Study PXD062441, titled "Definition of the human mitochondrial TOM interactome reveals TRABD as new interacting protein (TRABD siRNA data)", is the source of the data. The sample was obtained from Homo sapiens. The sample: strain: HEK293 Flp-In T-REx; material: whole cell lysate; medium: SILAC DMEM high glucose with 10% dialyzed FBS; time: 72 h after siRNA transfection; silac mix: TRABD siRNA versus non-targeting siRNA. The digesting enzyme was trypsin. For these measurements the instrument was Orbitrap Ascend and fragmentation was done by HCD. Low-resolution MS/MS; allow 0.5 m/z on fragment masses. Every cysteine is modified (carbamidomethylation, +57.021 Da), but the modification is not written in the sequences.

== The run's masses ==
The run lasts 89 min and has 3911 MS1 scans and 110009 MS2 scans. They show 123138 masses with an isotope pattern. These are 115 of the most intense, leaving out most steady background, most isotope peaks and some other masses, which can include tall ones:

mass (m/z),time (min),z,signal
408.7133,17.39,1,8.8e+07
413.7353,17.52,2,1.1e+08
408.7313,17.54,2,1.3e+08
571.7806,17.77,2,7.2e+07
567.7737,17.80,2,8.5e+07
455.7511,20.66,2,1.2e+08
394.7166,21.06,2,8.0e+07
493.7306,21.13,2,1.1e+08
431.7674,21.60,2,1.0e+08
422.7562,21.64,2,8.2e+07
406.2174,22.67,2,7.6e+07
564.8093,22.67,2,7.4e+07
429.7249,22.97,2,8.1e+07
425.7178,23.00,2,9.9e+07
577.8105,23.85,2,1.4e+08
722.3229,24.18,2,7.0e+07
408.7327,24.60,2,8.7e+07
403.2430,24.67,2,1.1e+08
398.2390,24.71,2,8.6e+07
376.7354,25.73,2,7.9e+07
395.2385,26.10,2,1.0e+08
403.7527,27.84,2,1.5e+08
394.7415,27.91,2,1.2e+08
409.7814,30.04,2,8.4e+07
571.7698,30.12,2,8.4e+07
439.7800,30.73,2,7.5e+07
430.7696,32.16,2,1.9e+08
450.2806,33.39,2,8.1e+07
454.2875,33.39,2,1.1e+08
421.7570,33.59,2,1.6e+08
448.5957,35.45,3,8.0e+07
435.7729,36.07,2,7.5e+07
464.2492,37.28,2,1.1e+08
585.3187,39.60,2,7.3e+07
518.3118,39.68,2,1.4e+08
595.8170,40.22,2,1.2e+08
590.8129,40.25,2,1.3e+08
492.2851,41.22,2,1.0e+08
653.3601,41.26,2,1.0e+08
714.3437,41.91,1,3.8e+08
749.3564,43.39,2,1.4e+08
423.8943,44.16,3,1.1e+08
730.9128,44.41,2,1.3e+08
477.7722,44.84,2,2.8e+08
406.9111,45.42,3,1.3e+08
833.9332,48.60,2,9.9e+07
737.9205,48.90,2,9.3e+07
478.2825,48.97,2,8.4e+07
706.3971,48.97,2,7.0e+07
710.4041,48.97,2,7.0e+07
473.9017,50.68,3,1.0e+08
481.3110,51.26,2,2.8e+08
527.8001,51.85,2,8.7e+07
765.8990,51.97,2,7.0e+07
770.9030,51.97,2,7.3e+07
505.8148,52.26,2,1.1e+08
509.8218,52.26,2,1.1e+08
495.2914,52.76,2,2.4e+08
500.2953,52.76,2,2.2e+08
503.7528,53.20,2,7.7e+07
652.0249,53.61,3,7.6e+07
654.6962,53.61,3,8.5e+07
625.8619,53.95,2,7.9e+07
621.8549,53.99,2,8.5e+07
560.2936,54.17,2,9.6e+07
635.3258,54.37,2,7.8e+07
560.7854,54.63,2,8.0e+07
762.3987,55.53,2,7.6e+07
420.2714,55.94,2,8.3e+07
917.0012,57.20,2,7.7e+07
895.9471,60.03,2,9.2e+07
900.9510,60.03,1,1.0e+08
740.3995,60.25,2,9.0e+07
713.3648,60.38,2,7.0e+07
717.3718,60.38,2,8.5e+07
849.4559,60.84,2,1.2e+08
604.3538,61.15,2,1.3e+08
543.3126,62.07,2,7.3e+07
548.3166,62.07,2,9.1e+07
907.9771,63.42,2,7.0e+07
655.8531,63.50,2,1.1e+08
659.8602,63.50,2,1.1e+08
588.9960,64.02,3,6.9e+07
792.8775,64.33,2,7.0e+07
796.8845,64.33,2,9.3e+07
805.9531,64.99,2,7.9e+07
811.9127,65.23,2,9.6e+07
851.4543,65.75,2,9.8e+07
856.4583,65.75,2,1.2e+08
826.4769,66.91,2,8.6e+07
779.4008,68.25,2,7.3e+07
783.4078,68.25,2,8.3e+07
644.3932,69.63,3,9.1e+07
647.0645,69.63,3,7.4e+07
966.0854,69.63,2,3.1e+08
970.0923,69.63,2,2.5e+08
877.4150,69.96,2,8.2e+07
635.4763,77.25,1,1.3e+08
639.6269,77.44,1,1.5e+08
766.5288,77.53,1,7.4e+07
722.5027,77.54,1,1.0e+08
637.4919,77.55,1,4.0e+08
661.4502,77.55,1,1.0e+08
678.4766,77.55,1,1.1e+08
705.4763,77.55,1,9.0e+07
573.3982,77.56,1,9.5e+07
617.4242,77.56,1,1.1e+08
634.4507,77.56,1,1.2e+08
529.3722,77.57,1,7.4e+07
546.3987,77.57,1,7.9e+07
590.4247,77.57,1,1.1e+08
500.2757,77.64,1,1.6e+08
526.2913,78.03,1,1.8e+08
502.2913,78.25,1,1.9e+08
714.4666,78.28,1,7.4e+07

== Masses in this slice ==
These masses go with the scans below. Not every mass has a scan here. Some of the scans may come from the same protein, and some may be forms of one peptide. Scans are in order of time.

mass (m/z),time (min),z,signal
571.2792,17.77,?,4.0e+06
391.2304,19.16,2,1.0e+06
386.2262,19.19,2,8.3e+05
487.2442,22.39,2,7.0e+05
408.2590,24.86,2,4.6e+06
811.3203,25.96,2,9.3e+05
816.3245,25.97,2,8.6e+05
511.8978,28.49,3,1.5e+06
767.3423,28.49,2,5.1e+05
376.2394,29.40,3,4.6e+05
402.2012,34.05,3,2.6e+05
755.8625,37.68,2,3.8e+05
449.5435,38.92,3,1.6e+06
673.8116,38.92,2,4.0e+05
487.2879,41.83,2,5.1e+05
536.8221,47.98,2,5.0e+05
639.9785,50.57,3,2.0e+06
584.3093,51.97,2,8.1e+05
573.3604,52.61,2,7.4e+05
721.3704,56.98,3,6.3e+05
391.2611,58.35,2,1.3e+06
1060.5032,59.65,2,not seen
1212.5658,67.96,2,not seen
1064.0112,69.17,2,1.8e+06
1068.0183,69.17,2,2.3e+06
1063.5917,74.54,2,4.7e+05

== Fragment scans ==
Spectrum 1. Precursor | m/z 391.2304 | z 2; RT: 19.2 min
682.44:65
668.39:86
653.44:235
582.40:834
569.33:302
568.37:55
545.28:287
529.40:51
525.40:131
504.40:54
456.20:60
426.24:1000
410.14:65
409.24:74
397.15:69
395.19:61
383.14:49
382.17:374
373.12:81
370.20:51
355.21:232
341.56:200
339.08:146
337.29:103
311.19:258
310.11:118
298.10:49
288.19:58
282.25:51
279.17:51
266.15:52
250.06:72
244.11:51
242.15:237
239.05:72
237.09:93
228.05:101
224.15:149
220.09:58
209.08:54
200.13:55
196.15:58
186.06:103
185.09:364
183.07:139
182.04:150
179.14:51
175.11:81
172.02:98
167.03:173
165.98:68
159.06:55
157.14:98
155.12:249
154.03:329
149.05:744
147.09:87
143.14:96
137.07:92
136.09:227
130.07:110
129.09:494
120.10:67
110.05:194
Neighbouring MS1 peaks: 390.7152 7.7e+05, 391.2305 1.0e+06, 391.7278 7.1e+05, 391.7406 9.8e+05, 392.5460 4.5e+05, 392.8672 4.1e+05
What each peak is:
185.09 y1 +R(+10.01)
242.15 y2 +G
355.21 y3 +I
426.24 y4 +A
525.40 y5 +V
582.40 y6 +G
653.44 y7 +A
200.13 b2 +QA
167.03 y1-18
224.15 y2-18
337.29 y3-18
182.04 b2-18
239.05 b3-18
339.08 b4-17
172.02 a2
382.17 precursor-18^2
Suggested sequence: QAGVAIGR(+10.01), firm
Protein: PHD finger-like domain-containing protein 5A (PHF5A, Q7RTV0)

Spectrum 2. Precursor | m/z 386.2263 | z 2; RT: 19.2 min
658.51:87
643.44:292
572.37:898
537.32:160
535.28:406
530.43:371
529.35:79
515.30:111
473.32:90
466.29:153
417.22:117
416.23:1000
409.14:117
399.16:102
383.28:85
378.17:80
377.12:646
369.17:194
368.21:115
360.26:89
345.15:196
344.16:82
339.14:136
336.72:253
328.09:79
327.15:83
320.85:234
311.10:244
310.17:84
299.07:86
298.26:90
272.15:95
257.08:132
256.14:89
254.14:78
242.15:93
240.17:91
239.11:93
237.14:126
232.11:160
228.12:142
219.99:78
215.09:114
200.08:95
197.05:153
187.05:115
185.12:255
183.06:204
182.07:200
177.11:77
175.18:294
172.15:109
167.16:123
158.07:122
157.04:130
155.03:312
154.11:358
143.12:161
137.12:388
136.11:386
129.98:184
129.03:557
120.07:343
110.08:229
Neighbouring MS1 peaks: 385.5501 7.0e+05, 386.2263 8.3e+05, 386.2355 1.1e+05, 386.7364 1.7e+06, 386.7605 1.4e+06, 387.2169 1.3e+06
Relative to scan 1, the neutral mass is about 10.01 Da lighter. Recurring here: scan 1's b2. Moved by the same mass: scan 1's y1 to 175.18, y2 to 232.11, y3 to 345.15, y4 to 416.23, y5 to 515.30.
What each peak is:
175.18 y1 +R
232.11 y2 +G
345.15 y3 +I
416.23 y4 +A
515.30 y5 +V
572.37 y6 +G
643.44 y7 +A
200.08 b2 +QA
257.08 b3 +G
215.09 y2-17
182.07 b2-18
183.06 b2-17
239.11 b3-18
339.14 b4-17
172.15 a2
377.12 precursor-18^2
417.22 y4+i
Suggested sequence: QAGVAIGR, firm
Protein: PHD finger-like domain-containing protein 5A (PHF5A, Q7RTV0)

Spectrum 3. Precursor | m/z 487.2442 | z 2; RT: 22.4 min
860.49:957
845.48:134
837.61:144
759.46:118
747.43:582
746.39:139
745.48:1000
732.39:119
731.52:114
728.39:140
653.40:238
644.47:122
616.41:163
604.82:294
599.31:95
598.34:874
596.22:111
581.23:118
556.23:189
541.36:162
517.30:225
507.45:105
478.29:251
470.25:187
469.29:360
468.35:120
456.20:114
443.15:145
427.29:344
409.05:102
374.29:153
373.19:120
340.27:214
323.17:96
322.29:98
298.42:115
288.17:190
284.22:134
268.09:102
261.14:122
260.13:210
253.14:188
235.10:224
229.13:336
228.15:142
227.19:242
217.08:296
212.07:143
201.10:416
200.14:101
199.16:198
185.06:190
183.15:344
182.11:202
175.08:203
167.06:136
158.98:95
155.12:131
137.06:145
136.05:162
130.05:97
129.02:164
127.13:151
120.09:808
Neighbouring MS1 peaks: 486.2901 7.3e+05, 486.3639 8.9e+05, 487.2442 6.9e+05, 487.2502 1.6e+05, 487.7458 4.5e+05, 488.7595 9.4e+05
What each peak is:
155.12 y1 +K(+8.01)
340.27 y3 +QG
427.29 y4 +S
541.36 y5 +N
598.34 y6 +G
745.48 y7 +F
860.49 y8 +D
229.13 b2 +LD
322.29 y3-18
728.39 y7-17
616.41 b6-18
201.10 a2
478.29 precursor-18^2
120.09 immonium F
599.31 y6+i
746.39 y7+i
Suggested sequence: LDFGNSQGK(+8.01), firm
Protein: Gamma-glutamylcyclotransferase (GGCT, O75223)

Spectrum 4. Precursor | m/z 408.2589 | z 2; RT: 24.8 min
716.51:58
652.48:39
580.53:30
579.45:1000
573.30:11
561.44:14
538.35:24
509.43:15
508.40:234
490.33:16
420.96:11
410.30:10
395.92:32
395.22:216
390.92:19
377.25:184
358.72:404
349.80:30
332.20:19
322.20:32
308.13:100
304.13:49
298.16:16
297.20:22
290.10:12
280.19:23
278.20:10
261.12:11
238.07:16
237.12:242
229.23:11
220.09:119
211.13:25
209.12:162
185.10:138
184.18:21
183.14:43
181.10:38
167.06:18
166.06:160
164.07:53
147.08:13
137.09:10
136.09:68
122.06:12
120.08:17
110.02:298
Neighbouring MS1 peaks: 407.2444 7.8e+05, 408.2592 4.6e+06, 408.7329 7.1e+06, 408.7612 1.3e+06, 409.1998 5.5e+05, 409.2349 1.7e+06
What each peak is:
185.10 y1 +R(+10.01)
395.22 y3 +PL
508.40 y4 +I
579.45 y5 +A
716.51 y6 +H
358.72 y6^2
237.12 b2 +VH
308.13 b3 +A
211.13 b4^2 +I
377.25 y3-18
220.09 b2-17
209.12 a2
110.02 immonium H
509.43 y4+i
580.53 y5+i
Suggested sequence: VHAIPLR(+10.01), firm
Protein: Guanine nucleotide-binding protein G(I)/G(S)/G(T) subunit beta-1 (GNB1, P62873) (or a close relative)

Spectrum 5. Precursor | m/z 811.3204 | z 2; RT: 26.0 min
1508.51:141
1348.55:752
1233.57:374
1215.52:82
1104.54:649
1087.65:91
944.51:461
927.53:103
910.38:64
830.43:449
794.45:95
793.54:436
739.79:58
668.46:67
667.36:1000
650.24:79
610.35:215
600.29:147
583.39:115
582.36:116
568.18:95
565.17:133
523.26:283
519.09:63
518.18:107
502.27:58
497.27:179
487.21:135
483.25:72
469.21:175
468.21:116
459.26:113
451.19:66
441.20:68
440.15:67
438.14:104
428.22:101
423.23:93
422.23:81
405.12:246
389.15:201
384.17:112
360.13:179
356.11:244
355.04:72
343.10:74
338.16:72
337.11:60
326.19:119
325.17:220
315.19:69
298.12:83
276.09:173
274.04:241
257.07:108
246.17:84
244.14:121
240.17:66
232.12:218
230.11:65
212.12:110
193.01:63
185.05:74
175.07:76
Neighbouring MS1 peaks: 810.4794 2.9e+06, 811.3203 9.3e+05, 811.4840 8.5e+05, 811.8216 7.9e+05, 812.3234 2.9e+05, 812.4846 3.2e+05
What each peak is:
175.07 y1 +R
232.12 y2 +G
360.13 y3 +Q
523.26 y4 +Y
610.35 y5 +S
667.36 y6 +G
830.43 y7 +Y
944.51 y8 +N
1104.54 y9 +C
1233.57 y10 +E
1348.55 y11 +D
1508.51 y12 +C
274.04 b2 +IC
389.15 b3 +D
518.18 b4 +E
343.10 y3-17
325.17 y6-18^2
1215.52 y10-18
246.17 a2
668.46 y6+i
Suggested sequence: ICDECNYGSYQGR, firm
Protein: PHD finger-like domain-containing protein 5A (PHF5A, Q7RTV0)

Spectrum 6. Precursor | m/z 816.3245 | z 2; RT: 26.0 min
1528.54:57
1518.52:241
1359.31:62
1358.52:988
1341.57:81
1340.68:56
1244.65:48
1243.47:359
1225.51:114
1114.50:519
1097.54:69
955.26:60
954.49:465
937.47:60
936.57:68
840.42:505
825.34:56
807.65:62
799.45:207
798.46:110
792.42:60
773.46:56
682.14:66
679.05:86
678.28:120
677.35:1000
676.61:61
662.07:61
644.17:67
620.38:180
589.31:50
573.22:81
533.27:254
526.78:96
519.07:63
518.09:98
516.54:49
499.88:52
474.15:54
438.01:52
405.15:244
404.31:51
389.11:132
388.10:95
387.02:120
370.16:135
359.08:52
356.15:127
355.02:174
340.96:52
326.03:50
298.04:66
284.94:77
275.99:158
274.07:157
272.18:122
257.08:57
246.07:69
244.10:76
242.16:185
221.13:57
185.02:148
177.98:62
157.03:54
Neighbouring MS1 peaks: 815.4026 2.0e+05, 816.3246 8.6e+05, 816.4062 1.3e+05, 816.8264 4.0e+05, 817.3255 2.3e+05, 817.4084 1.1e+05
Relative to scan 5, this peptide measures about 10.01 Da heavier. Shared peaks include that scan's b2, b3 and b4. Shifted by that mass: that scan's y1 to 185.02, y2 to 242.16, y3 to 370.16, y4 to 533.27, y5 to 620.38.
What each peak is:
185.02 y1 +R(+10.01)
242.16 y2 +G
370.16 y3 +Q
533.27 y4 +Y
620.38 y5 +S
677.35 y6 +G
840.42 y7 +Y
954.49 y8 +N
1114.50 y9 +C
1243.47 y10 +E
1358.52 y11 +D
1518.52 y12 +C
274.07 b2 +IC
389.11 b3 +D
518.09 b4 +E
792.42 b6 +CN
1097.54 y9-17
1225.51 y10-18
1341.57 y11-17
257.08 b2-17
246.07 a2
1244.65 y10+i
Suggested sequence: ICDECNYGSYQGR(+10.01), firm
Protein: PHD finger-like domain-containing protein 5A (PHF5A, Q7RTV0)

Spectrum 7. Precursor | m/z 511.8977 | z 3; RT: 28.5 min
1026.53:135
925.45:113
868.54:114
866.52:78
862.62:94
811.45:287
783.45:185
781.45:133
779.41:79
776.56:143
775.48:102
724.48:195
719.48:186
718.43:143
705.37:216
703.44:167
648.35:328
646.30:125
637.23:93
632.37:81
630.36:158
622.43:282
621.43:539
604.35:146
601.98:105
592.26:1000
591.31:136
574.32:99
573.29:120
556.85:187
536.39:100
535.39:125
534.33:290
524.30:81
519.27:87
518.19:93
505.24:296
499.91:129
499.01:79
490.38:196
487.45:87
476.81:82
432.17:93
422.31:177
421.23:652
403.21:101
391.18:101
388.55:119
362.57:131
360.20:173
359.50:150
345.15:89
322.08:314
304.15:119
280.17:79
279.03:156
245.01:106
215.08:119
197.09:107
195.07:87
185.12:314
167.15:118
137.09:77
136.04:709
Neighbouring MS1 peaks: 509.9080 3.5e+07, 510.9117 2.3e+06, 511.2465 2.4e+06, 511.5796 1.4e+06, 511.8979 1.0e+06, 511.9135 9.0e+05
What each peak is:
185.12 y1 +R(+10.01)
345.15 y2 +C
505.24 y3 +C
592.26 y4 +S
705.37 y5 +L
868.54 y6 +Y
925.45 y7 +G
1026.53 y8 +T
646.30 y11^2 +AGH
167.15 y1-18
490.38 b5-18
648.35 b7-18
215.08 a2
136.04 immonium Y
Suggested sequence: ELAGHTGYLSCCR(+10.01), firm
Protein: Guanine nucleotide-binding protein G(I)/G(S)/G(T) subunit beta-1 (GNB1, P62873)

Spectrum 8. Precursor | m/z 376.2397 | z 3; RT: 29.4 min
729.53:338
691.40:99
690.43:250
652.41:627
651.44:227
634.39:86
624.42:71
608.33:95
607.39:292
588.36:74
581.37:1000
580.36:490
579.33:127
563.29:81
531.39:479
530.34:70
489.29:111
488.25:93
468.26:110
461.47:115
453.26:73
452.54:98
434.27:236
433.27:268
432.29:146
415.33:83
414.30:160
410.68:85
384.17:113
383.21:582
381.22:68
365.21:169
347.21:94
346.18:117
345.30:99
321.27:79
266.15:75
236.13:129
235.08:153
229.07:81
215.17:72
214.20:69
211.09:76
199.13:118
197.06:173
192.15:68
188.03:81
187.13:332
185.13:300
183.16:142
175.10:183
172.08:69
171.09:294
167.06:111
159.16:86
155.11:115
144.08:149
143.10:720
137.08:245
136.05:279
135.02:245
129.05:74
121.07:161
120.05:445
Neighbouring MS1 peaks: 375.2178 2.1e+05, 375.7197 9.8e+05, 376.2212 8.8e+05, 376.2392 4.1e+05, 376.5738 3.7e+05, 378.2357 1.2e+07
What each peak is:
185.13 y1 +R(+10.01)
321.27 y2 +K(+8.01)
531.39 y4 +PI
729.53 y6 +PT
365.21 y6^2
171.09 b2 +AV
381.22 b4-17
143.10 a2
Suggested sequence: AVLNPTPIK(+8.01)R(+10.01), firm
Protein: Rho-related GTP-binding protein RhoG (RHOG, P84095)

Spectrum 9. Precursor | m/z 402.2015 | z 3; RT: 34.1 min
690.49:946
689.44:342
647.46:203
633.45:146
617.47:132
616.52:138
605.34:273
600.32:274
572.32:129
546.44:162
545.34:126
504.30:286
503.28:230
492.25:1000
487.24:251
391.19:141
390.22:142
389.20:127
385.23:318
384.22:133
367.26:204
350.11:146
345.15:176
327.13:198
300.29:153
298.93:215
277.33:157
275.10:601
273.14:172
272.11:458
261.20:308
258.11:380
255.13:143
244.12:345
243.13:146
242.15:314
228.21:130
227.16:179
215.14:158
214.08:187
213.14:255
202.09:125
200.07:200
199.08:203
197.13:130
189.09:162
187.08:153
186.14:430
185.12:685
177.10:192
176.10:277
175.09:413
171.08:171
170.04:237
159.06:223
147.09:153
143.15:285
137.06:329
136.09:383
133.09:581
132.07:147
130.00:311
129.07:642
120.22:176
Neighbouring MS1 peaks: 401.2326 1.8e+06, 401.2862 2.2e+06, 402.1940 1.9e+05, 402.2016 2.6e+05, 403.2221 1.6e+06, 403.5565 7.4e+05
What each peak is:
185.12 y1 +R(+10.01)
345.15 y2 +C
492.25 y3 +F
605.34 y4 +I
275.10 b2 +HH
487.24 b4 +PD
244.12 b4^2
600.32 b5 +L
327.13 y2-18
120.22 immonium F
Suggested sequence: HHPDLIFCR(+10.01), firm
Protein: PHD finger-like domain-containing protein 5A (PHF5A, Q7RTV0)

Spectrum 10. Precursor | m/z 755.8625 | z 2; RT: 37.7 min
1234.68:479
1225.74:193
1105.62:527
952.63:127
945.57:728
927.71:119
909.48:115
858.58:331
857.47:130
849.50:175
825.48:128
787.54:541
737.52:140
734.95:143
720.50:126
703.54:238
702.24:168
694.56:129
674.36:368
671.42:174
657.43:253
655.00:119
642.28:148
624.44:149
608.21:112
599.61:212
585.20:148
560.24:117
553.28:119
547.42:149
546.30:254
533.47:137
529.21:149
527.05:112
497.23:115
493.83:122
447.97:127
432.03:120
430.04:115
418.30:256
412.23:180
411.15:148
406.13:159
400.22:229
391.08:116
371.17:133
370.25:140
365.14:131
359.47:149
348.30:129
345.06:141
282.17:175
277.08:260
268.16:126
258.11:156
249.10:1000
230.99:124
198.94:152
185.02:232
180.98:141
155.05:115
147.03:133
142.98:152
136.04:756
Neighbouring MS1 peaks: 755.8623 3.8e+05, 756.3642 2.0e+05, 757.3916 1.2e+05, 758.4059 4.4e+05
What each peak is:
147.03 y1 +K
418.30 y4 +DGV
546.30 y5 +Q
674.36 y6 +Q
787.54 y7 +L
858.58 y8 +A
430.04 y8^2
945.57 y9 +S
1105.62 y10 +C
1234.68 y11 +E
277.08 b2 +YL
406.13 b3 +E
657.43 y6-17
249.10 a2
Suggested sequence: YLECSALQQDGVK, firm
Protein: Rho-related GTP-binding protein RhoG (RHOG, P84095)

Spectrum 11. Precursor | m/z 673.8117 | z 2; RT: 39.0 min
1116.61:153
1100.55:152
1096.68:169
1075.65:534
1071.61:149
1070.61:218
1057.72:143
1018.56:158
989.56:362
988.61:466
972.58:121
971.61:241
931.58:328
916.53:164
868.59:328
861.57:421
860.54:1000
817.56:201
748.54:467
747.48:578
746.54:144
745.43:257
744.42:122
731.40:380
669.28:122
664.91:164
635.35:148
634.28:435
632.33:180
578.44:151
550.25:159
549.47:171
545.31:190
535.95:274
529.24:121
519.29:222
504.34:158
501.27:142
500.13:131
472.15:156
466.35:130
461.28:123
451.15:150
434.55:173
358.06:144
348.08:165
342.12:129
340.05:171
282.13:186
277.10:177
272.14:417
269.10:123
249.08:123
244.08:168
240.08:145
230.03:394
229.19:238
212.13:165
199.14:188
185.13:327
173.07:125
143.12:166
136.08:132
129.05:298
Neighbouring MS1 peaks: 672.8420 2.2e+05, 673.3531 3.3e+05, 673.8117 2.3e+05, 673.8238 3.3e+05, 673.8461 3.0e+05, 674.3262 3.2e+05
What each peak is:
185.13 y1 +R(+10.01)
272.14 y2 +S
545.31 y5 +GTD
731.40 y6 +W
868.59 y7 +H
1070.61 y9 +AM
535.95 y9^2
277.10 b2 +IY
348.08 b3 +A
1075.65 b9
461.28 b4-18
249.08 a2
451.15 a4
664.91 precursor-18^2
136.08 immonium Y
1071.61 y9+i
Suggested sequence: IYAMHWGTDSR(+10.01), firm
Protein: Guanine nucleotide-binding protein G(I)/G(S)/G(T) subunit beta-1 (GNB1, P62873) (or a close relative)

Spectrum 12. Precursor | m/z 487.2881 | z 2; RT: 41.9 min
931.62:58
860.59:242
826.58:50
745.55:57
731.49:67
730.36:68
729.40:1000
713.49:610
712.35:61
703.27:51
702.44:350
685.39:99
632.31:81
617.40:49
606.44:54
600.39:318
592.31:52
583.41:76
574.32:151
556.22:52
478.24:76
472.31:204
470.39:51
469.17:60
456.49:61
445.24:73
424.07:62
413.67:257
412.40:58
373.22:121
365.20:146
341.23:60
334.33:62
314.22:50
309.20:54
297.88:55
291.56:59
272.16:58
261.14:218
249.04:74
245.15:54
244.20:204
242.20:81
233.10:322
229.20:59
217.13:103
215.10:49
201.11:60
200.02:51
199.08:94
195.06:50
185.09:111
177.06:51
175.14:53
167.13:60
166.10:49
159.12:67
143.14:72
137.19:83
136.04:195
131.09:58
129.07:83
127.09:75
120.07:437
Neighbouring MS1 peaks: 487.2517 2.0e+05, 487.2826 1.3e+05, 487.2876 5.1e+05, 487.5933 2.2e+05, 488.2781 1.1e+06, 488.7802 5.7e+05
What each peak is:
185.09 y1 +R(+10.01)
272.16 y2 +S
373.22 y3 +T
472.31 y4 +V
600.39 y5 +Q
713.49 y6 +L
860.59 y7 +F
261.14 b2 +IF
702.44 b6
167.13 y1-18
244.20 b2-17
685.39 b6-17
233.10 a2
120.07 immonium F
703.27 b6+i
Suggested sequence: IFLQVTSR(+10.01), firm
Protein: Tubulin-specific chaperone C (TBCC, Q15814)

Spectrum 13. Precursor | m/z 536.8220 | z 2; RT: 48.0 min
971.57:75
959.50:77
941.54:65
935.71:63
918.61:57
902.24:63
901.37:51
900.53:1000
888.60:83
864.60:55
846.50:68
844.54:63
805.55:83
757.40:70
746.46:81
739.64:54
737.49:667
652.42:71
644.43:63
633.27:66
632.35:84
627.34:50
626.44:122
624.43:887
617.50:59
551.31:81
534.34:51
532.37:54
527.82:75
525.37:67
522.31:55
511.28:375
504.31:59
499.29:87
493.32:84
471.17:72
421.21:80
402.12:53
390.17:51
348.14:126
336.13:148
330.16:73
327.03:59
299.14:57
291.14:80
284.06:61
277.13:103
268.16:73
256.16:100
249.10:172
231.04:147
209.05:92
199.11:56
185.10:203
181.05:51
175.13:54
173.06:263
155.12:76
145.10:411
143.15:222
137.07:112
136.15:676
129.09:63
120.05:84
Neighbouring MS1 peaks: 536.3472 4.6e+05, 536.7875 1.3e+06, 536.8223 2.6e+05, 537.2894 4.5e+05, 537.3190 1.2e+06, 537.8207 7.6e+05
What each peak is:
155.12 y1 +K(+8.01)
268.16 y2 +L
551.31 y4 +PW
652.42 y5 +T
864.60 y7 +LV
935.71 y8 +A
209.05 b2 +HA
421.21 b4 +LV
522.31 b5 +T
805.55 b7 +PW
534.34 y4-17
846.50 y7-18
504.31 b5-18
900.53 b8-18
181.05 a2
527.82 precursor-18^2
901.37 b8-18+i
Suggested sequence: HALVTPWLK(+8.01), firm
Protein: E3 ubiquitin-protein ligase listerin (LTN1, O94822)

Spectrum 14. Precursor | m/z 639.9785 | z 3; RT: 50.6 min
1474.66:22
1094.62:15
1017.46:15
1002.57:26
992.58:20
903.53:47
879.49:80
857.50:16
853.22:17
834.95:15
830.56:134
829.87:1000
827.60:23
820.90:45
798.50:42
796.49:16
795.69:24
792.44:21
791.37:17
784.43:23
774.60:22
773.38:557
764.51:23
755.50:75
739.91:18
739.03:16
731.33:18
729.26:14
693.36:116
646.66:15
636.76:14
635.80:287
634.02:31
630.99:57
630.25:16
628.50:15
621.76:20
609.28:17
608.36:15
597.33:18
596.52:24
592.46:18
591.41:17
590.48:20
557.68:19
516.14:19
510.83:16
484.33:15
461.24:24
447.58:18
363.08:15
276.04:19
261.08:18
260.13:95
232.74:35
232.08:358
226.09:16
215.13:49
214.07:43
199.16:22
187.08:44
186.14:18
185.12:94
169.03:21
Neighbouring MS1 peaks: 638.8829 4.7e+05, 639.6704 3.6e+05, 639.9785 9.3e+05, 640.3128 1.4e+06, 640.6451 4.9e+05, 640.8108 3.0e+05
What each peak is:
185.12 y1 +R(+10.01)
199.16 y3^2 +LV
755.50 y6 +PCT
461.24 y7^2 +R(+10.01)
635.80 y10^2 +SYV
693.36 y11^2 +D
773.38 y12^2 +C
829.87 y13^2 +I
879.49 y14^2 +V
260.13 b2 +CV
187.08 b3^2 +I
630.99 b10^2
903.53 y7-18
1002.57 y8-18
764.51 y12-18^2
820.90 y13-18^2
232.08 a2
634.02 precursor-18^3
Suggested sequence: CVICDSYVR(+10.01)PCTLVR(+10.01), firm
Protein: PHD finger-like domain-containing protein 5A (PHF5A, Q7RTV0)

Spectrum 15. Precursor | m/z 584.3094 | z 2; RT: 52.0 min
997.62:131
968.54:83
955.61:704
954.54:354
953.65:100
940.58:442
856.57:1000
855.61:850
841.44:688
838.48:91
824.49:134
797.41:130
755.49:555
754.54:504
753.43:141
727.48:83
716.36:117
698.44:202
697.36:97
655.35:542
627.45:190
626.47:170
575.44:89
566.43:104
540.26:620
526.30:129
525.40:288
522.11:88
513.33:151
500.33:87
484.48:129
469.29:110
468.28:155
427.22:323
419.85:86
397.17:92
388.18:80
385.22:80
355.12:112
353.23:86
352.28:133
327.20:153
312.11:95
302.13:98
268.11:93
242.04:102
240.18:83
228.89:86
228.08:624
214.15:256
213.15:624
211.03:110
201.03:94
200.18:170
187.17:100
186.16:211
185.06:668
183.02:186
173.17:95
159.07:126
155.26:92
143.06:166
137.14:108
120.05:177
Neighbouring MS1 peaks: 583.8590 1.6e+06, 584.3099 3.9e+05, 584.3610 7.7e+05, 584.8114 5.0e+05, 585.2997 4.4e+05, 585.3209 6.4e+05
What each peak is:
185.06 y1 +R(+10.01)
427.22 y4 +GGQ
540.26 y5 +I
655.35 y6 +D
841.44 y7 +W
940.58 y8 +V
228.08 b2 +LN
327.20 b3 +V
513.33 b4 +W
855.61 b8
352.28 y3-18
211.03 b2-17
838.48 b8-17
200.18 a2
575.44 precursor-18^2
159.07 immonium W
Suggested sequence: LNVWDIGGQR(+10.01), firm
Protein: ADP-ribosylation factor-like protein 3 (ARL3, P36405)

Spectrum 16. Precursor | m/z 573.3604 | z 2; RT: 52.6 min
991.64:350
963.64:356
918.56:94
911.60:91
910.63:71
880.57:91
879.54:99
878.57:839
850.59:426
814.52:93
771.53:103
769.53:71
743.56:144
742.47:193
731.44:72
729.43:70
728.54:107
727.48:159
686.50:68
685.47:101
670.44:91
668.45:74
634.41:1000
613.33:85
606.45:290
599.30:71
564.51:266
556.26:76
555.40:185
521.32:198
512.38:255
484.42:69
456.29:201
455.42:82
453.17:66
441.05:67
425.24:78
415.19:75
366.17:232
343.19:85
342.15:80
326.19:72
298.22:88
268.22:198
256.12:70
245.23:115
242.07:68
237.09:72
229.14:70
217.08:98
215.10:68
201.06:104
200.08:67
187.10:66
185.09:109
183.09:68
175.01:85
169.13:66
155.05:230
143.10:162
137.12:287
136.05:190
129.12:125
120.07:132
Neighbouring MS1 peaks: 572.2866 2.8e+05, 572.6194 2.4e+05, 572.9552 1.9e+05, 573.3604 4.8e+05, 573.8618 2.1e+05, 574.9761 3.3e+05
What each peak is:
155.05 y1 +K(+8.01)
268.22 y2 +I
415.19 y3 +F
512.38 y4 +P
880.57 y8
521.32 b5
634.41 b6 +L
731.44 b7 +P
878.57 b8 +F
991.64 b9 +I
137.12 y1-18
606.45 a6
963.64 a9
564.51 precursor-18^2
120.07 immonium F
879.54 b8+i
Suggested sequence: R(+10.01)VPTGLPFIK(+8.01), firm
Protein: Protein-S-isoprenylcysteine O-methyltransferase (ICMT, O60725)

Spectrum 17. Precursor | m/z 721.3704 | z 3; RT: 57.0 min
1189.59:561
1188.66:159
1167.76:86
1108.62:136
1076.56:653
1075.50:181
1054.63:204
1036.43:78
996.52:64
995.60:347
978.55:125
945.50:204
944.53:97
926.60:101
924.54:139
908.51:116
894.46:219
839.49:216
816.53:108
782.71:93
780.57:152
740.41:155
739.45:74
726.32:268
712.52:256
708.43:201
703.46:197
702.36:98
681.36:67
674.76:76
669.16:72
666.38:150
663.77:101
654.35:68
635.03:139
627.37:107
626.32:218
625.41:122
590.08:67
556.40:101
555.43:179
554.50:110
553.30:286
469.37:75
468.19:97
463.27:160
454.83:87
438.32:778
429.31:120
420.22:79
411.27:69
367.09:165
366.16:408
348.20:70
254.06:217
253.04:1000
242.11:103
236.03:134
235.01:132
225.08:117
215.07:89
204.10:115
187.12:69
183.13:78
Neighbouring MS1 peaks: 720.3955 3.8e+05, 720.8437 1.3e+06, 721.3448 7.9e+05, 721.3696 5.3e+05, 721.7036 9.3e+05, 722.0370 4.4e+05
What each peak is:
242.11 y2 +GR(+10.01)
438.32 y4 +PV
553.30 y5 +D
666.38 y6 +I
780.57 y7 +N
894.46 y8 +N
995.60 y9 +T
1108.62 y10 +I
625.41 b6
726.32 b7 +T
839.49 b8 +L
926.60 b9 +S
1054.63 b10 +Q
1167.76 b11 +I
635.03 b12^2 +T
708.43 b7-18
908.51 b9-18
996.52 y9+i
Suggested sequence: K(+8.01)ACADATLSQITNNIDPVGR(+10.01), firm
Protein: Guanine nucleotide-binding protein G(I)/G(S)/G(T) subunit beta-1 (GNB1, P62873)

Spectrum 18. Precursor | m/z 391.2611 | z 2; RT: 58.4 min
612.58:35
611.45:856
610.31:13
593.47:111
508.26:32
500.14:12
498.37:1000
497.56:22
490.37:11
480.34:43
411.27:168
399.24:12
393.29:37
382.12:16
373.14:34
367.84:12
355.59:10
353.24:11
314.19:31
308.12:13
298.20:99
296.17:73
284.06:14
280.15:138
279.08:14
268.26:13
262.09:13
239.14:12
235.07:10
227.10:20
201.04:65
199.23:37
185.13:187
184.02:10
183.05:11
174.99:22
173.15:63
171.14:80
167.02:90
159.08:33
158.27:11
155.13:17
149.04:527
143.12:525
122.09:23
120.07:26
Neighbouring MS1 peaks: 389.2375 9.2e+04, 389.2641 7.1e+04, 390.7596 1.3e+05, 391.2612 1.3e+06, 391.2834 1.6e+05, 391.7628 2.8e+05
What each peak is:
185.13 y1 +R(+10.01)
298.20 y2 +L
411.27 y3 +I
498.37 y4 +S
611.45 y5 +L
171.14 b2 +GL
167.02 y1-18
280.15 y2-18
393.29 y3-18
480.34 y4-18
593.47 y5-18
143.12 a2
612.58 y5+i
Suggested sequence: GLLSILR(+10.01), good
Protein: ADP-ribosylation factor-like protein 3 (ARL3, P36405) (or a close relative)

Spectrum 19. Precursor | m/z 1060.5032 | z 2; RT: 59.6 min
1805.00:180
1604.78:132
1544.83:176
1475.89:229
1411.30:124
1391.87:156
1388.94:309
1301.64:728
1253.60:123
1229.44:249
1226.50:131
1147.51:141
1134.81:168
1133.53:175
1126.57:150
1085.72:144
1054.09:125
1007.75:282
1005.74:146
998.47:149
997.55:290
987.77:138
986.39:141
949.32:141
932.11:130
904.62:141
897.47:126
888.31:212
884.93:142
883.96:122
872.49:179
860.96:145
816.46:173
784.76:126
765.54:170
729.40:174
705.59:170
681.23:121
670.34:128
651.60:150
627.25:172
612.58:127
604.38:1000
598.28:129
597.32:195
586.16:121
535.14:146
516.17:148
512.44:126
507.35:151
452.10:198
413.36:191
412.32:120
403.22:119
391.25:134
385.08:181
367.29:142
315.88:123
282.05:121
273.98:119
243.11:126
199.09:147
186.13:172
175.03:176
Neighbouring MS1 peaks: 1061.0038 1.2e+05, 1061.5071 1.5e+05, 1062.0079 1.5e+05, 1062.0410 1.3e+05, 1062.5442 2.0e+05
What each peak is:
282.05 y2 +PR(+10.01)
507.35 y4 +PQ
604.38 y5 +P
705.59 y6 +T
1005.74 y8 +NW
1133.53 y9 +Q
1301.64 y11 +PA
651.60 y11^2
1388.94 y12 +S
1475.89 y13 +S
1604.78 y14 +E
1805.00 y16 +SL
403.22 b3 +EWS
516.17 b4 +L
1229.44 b11
385.08 b3-18
627.25 b5-18
Suggested sequence: EWSLESSPAQNWTPPQPR(+10.01), firm
Protein: ADP-ribosylation factor GTPase-activating protein 1 (ARFGAP1, Q8N6T3)

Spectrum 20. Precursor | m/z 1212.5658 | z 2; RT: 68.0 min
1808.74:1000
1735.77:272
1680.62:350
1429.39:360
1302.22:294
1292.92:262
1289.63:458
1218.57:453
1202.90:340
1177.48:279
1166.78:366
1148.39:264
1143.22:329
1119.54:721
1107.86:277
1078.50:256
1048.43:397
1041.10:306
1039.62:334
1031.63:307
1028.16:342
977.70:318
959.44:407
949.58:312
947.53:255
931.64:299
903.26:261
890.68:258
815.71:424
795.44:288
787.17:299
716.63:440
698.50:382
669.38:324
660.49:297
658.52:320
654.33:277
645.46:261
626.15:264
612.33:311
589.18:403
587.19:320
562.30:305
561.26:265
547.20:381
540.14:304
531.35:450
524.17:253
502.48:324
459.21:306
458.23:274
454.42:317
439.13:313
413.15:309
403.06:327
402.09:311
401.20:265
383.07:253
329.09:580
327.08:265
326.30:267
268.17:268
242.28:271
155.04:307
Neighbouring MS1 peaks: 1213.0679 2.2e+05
What each peak is:
155.04 y1 +K(+8.01)
268.17 y2 +L
502.48 y4 +SF
947.53 y8
1048.43 y9 +T
1119.54 y10 +A
1218.57 y11 +V
1289.63 y12 +A
645.46 y12^2
1808.74 y17
1039.62 y20^2 +LGV
329.09 b3-18
Suggested sequence: VSCLGVTDDGMAVATGSWDSFLK(+8.01), firm
Protein: Guanine nucleotide-binding protein G(I)/G(S)/G(T) subunit beta-1 (GNB1, P62873) (or a close relative)

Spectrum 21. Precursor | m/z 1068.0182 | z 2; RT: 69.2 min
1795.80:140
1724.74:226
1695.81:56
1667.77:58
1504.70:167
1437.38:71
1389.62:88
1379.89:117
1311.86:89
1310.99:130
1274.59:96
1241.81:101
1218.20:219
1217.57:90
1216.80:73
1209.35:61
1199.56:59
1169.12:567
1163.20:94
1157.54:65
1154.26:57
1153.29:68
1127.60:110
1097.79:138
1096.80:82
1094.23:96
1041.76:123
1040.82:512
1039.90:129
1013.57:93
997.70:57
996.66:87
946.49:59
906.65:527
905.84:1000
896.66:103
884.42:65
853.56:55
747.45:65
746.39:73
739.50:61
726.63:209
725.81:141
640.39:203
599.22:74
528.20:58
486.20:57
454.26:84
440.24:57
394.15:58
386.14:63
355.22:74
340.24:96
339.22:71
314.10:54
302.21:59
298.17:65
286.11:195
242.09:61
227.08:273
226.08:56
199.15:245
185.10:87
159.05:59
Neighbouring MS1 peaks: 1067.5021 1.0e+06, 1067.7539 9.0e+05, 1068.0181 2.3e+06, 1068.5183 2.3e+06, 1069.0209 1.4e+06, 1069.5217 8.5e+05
What each peak is:
339.22 y3 +ALK(+8.01)
454.26 y4 +D
640.39 y5 +W
739.50 y6 +V
853.56 y7 +N
1013.57 y8 +C
1127.60 y9 +N
1274.59 y10 +F
1389.62 y11 +D
1504.70 y12 +D
1667.77 y13 +Y
1724.74 y14 +G
1795.80 y15 +A
227.08 b2 +LL
340.24 b3 +L
746.39 b7
199.15 a2
440.24 a5
159.05 immonium W
Suggested sequence: LLLAGYDDFNCNVWDALK(+8.01), firm
Protein: Guanine nucleotide-binding protein G(I)/G(S)/G(T) subunit beta-1 (GNB1, P62873)

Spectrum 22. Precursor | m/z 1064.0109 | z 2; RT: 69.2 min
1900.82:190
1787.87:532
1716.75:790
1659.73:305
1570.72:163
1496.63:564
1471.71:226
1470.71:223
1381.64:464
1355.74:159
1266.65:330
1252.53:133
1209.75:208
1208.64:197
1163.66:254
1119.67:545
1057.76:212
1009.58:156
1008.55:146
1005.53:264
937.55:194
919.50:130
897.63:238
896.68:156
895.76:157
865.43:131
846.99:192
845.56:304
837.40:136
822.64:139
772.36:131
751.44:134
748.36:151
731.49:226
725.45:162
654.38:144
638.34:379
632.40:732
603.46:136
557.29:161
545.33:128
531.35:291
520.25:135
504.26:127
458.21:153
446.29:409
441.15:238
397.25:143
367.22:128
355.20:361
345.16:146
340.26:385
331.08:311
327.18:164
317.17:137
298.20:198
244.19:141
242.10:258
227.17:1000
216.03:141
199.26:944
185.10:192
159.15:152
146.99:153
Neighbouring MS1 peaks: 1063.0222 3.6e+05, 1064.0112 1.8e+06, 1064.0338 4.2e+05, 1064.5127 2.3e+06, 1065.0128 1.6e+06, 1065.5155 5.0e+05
Relative to scan 21, this peptide measures about 8.01 Da lighter. Shared peaks include scan 21's b2 and b3. Shifted by that mass: scan 21's y3 to 331.08, y4 to 446.29, y5 to 632.40, y6 to 731.49, y7 to 845.56.
What each peak is:
146.99 y1 +K
331.08 y3 +AL
446.29 y4 +D
632.40 y5 +W
731.49 y6 +V
845.56 y7 +N
1005.53 y8 +C
1119.67 y9 +N
1266.65 y10 +F
1381.64 y11 +D
1496.63 y12 +D
1659.73 y13 +Y
1716.75 y14 +G
1787.87 y15 +A
1900.82 y16 +L
227.17 b2 +LL
340.26 b3 +L
1008.55 b9
199.26 a2
603.46 a6
159.15 immonium W
Suggested sequence: LLLAGYDDFNCNVWDALK, firm
Protein: Guanine nucleotide-binding protein G(I)/G(S)/G(T) subunit beta-1 (GNB1, P62873)

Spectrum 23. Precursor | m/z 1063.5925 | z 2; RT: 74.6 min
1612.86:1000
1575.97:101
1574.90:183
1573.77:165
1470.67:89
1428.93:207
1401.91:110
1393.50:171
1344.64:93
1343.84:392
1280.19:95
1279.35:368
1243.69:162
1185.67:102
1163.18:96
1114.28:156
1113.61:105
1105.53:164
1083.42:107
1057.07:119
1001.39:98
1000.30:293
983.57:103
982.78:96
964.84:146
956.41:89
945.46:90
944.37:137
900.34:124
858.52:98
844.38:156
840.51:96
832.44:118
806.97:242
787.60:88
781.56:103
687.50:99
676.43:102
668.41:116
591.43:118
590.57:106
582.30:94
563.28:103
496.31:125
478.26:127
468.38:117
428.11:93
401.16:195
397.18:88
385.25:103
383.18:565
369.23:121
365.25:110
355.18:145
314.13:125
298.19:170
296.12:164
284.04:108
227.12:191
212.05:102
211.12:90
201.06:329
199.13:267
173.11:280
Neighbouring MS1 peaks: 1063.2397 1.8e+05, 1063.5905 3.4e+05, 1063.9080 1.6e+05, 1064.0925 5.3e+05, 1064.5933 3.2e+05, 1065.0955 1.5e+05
What each peak is:
468.38 y4
668.41 y6 +LS
781.56 y7 +L
1185.67 y10 +YIQ
1401.91 y12 +TD
1612.86 y14 +PN
806.97 y14^2
201.06 b2 +SL
314.13 b3 +L
401.16 b4 +S
296.12 b3-18
383.18 b4-18
496.31 b5-18
173.11 a2
Suggested sequence: SLLSIPNTDYIQLLSEIAK(+8.01), firm
Protein: Interferon-inducible double-stranded RNA-dependent protein kinase activator A (PRKRA, O75569)

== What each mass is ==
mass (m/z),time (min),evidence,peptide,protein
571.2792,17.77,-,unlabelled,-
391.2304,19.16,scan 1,QAGVAIGR(+10.01),PHF5A
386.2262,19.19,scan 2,QAGVAIGR,PHF5A
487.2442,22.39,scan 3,LDFGNSQGK(+8.01),GGCT
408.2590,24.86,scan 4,VHAIPLR(+10.01),GNB1 (or a close relative)
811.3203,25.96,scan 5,ICDECNYGSYQGR,PHF5A
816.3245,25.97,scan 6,ICDECNYGSYQGR(+10.01),PHF5A
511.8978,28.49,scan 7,ELAGHTGYLSCCR(+10.01),GNB1
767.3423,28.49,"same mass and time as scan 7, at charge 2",ELAGHTGYLSCCR(+10.01),GNB1
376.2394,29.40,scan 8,AVLNPTPIK(+8.01)R(+10.01),RHOG
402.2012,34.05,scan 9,HHPDLIFCR(+10.01),PHF5A
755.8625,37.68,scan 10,YLECSALQQDGVK,RHOG
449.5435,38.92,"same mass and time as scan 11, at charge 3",IYAMHWGTDSR(+10.01),GNB1 (or a close relative)
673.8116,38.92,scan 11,IYAMHWGTDSR(+10.01),GNB1 (or a close relative)
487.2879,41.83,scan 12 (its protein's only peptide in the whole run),IFLQVTSR(+10.01),TBCC (rests on one peptide)
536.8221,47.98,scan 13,HALVTPWLK(+8.01),LTN1
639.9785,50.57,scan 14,CVICDSYVR(+10.01)PCTLVR(+10.01),PHF5A
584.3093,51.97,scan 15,LNVWDIGGQR(+10.01),ARL3
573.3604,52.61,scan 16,R(+10.01)VPTGLPFIK(+8.01),ICMT
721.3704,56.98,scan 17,K(+8.01)ACADATLSQITNNIDPVGR(+10.01),GNB1
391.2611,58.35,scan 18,GLLSILR(+10.01),ARL3 (or a close relative)
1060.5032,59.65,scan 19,EWSLESSPAQNWTPPQPR(+10.01),ARFGAP1
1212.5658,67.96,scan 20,VSCLGVTDDGMAVATGSWDSFLK(+8.01),GNB1 (or a close relative)
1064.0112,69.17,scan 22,LLLAGYDDFNCNVWDALK,GNB1
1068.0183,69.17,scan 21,LLLAGYDDFNCNVWDALK(+8.01),GNB1
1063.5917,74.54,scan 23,SLLSIPNTDYIQLLSEIAK(+8.01),PRKRA

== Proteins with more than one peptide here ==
- Scans 1, 2, 5, 6, 9 and 14: 4 peptides of PHD finger-like domain-containing protein 5A (PHF5A, Q7RTV0). These scans cover residues 4-12, 14-21 and 30-57 of its 110 residues.
- Scans 4, 7, 11, 17, 20, 21 and 22: 6 peptides of Guanine nucleotide-binding protein G(I)/G(S)/G(T) subunit beta-1 (GNB1, P62873). These scans cover residues 23-42, 58-68, 90-96, 138-150, 284-301 and 315-337 of its 340 residues. 3 of the peptides could also come from a close relative.
- Scans 8 and 10: 2 peptides of Rho-related GTP-binding protein RhoG (RHOG, P84095). These scans cover residues 154-166 and 175-184 of its 191 residues.
- Scans 15 and 18: 2 peptides of ADP-ribosylation factor-like protein 3 (ARL3, P36405). These scans cover residues 2-8 and 63-72 of its 182 residues. 1 of the peptides could also come from a close relative.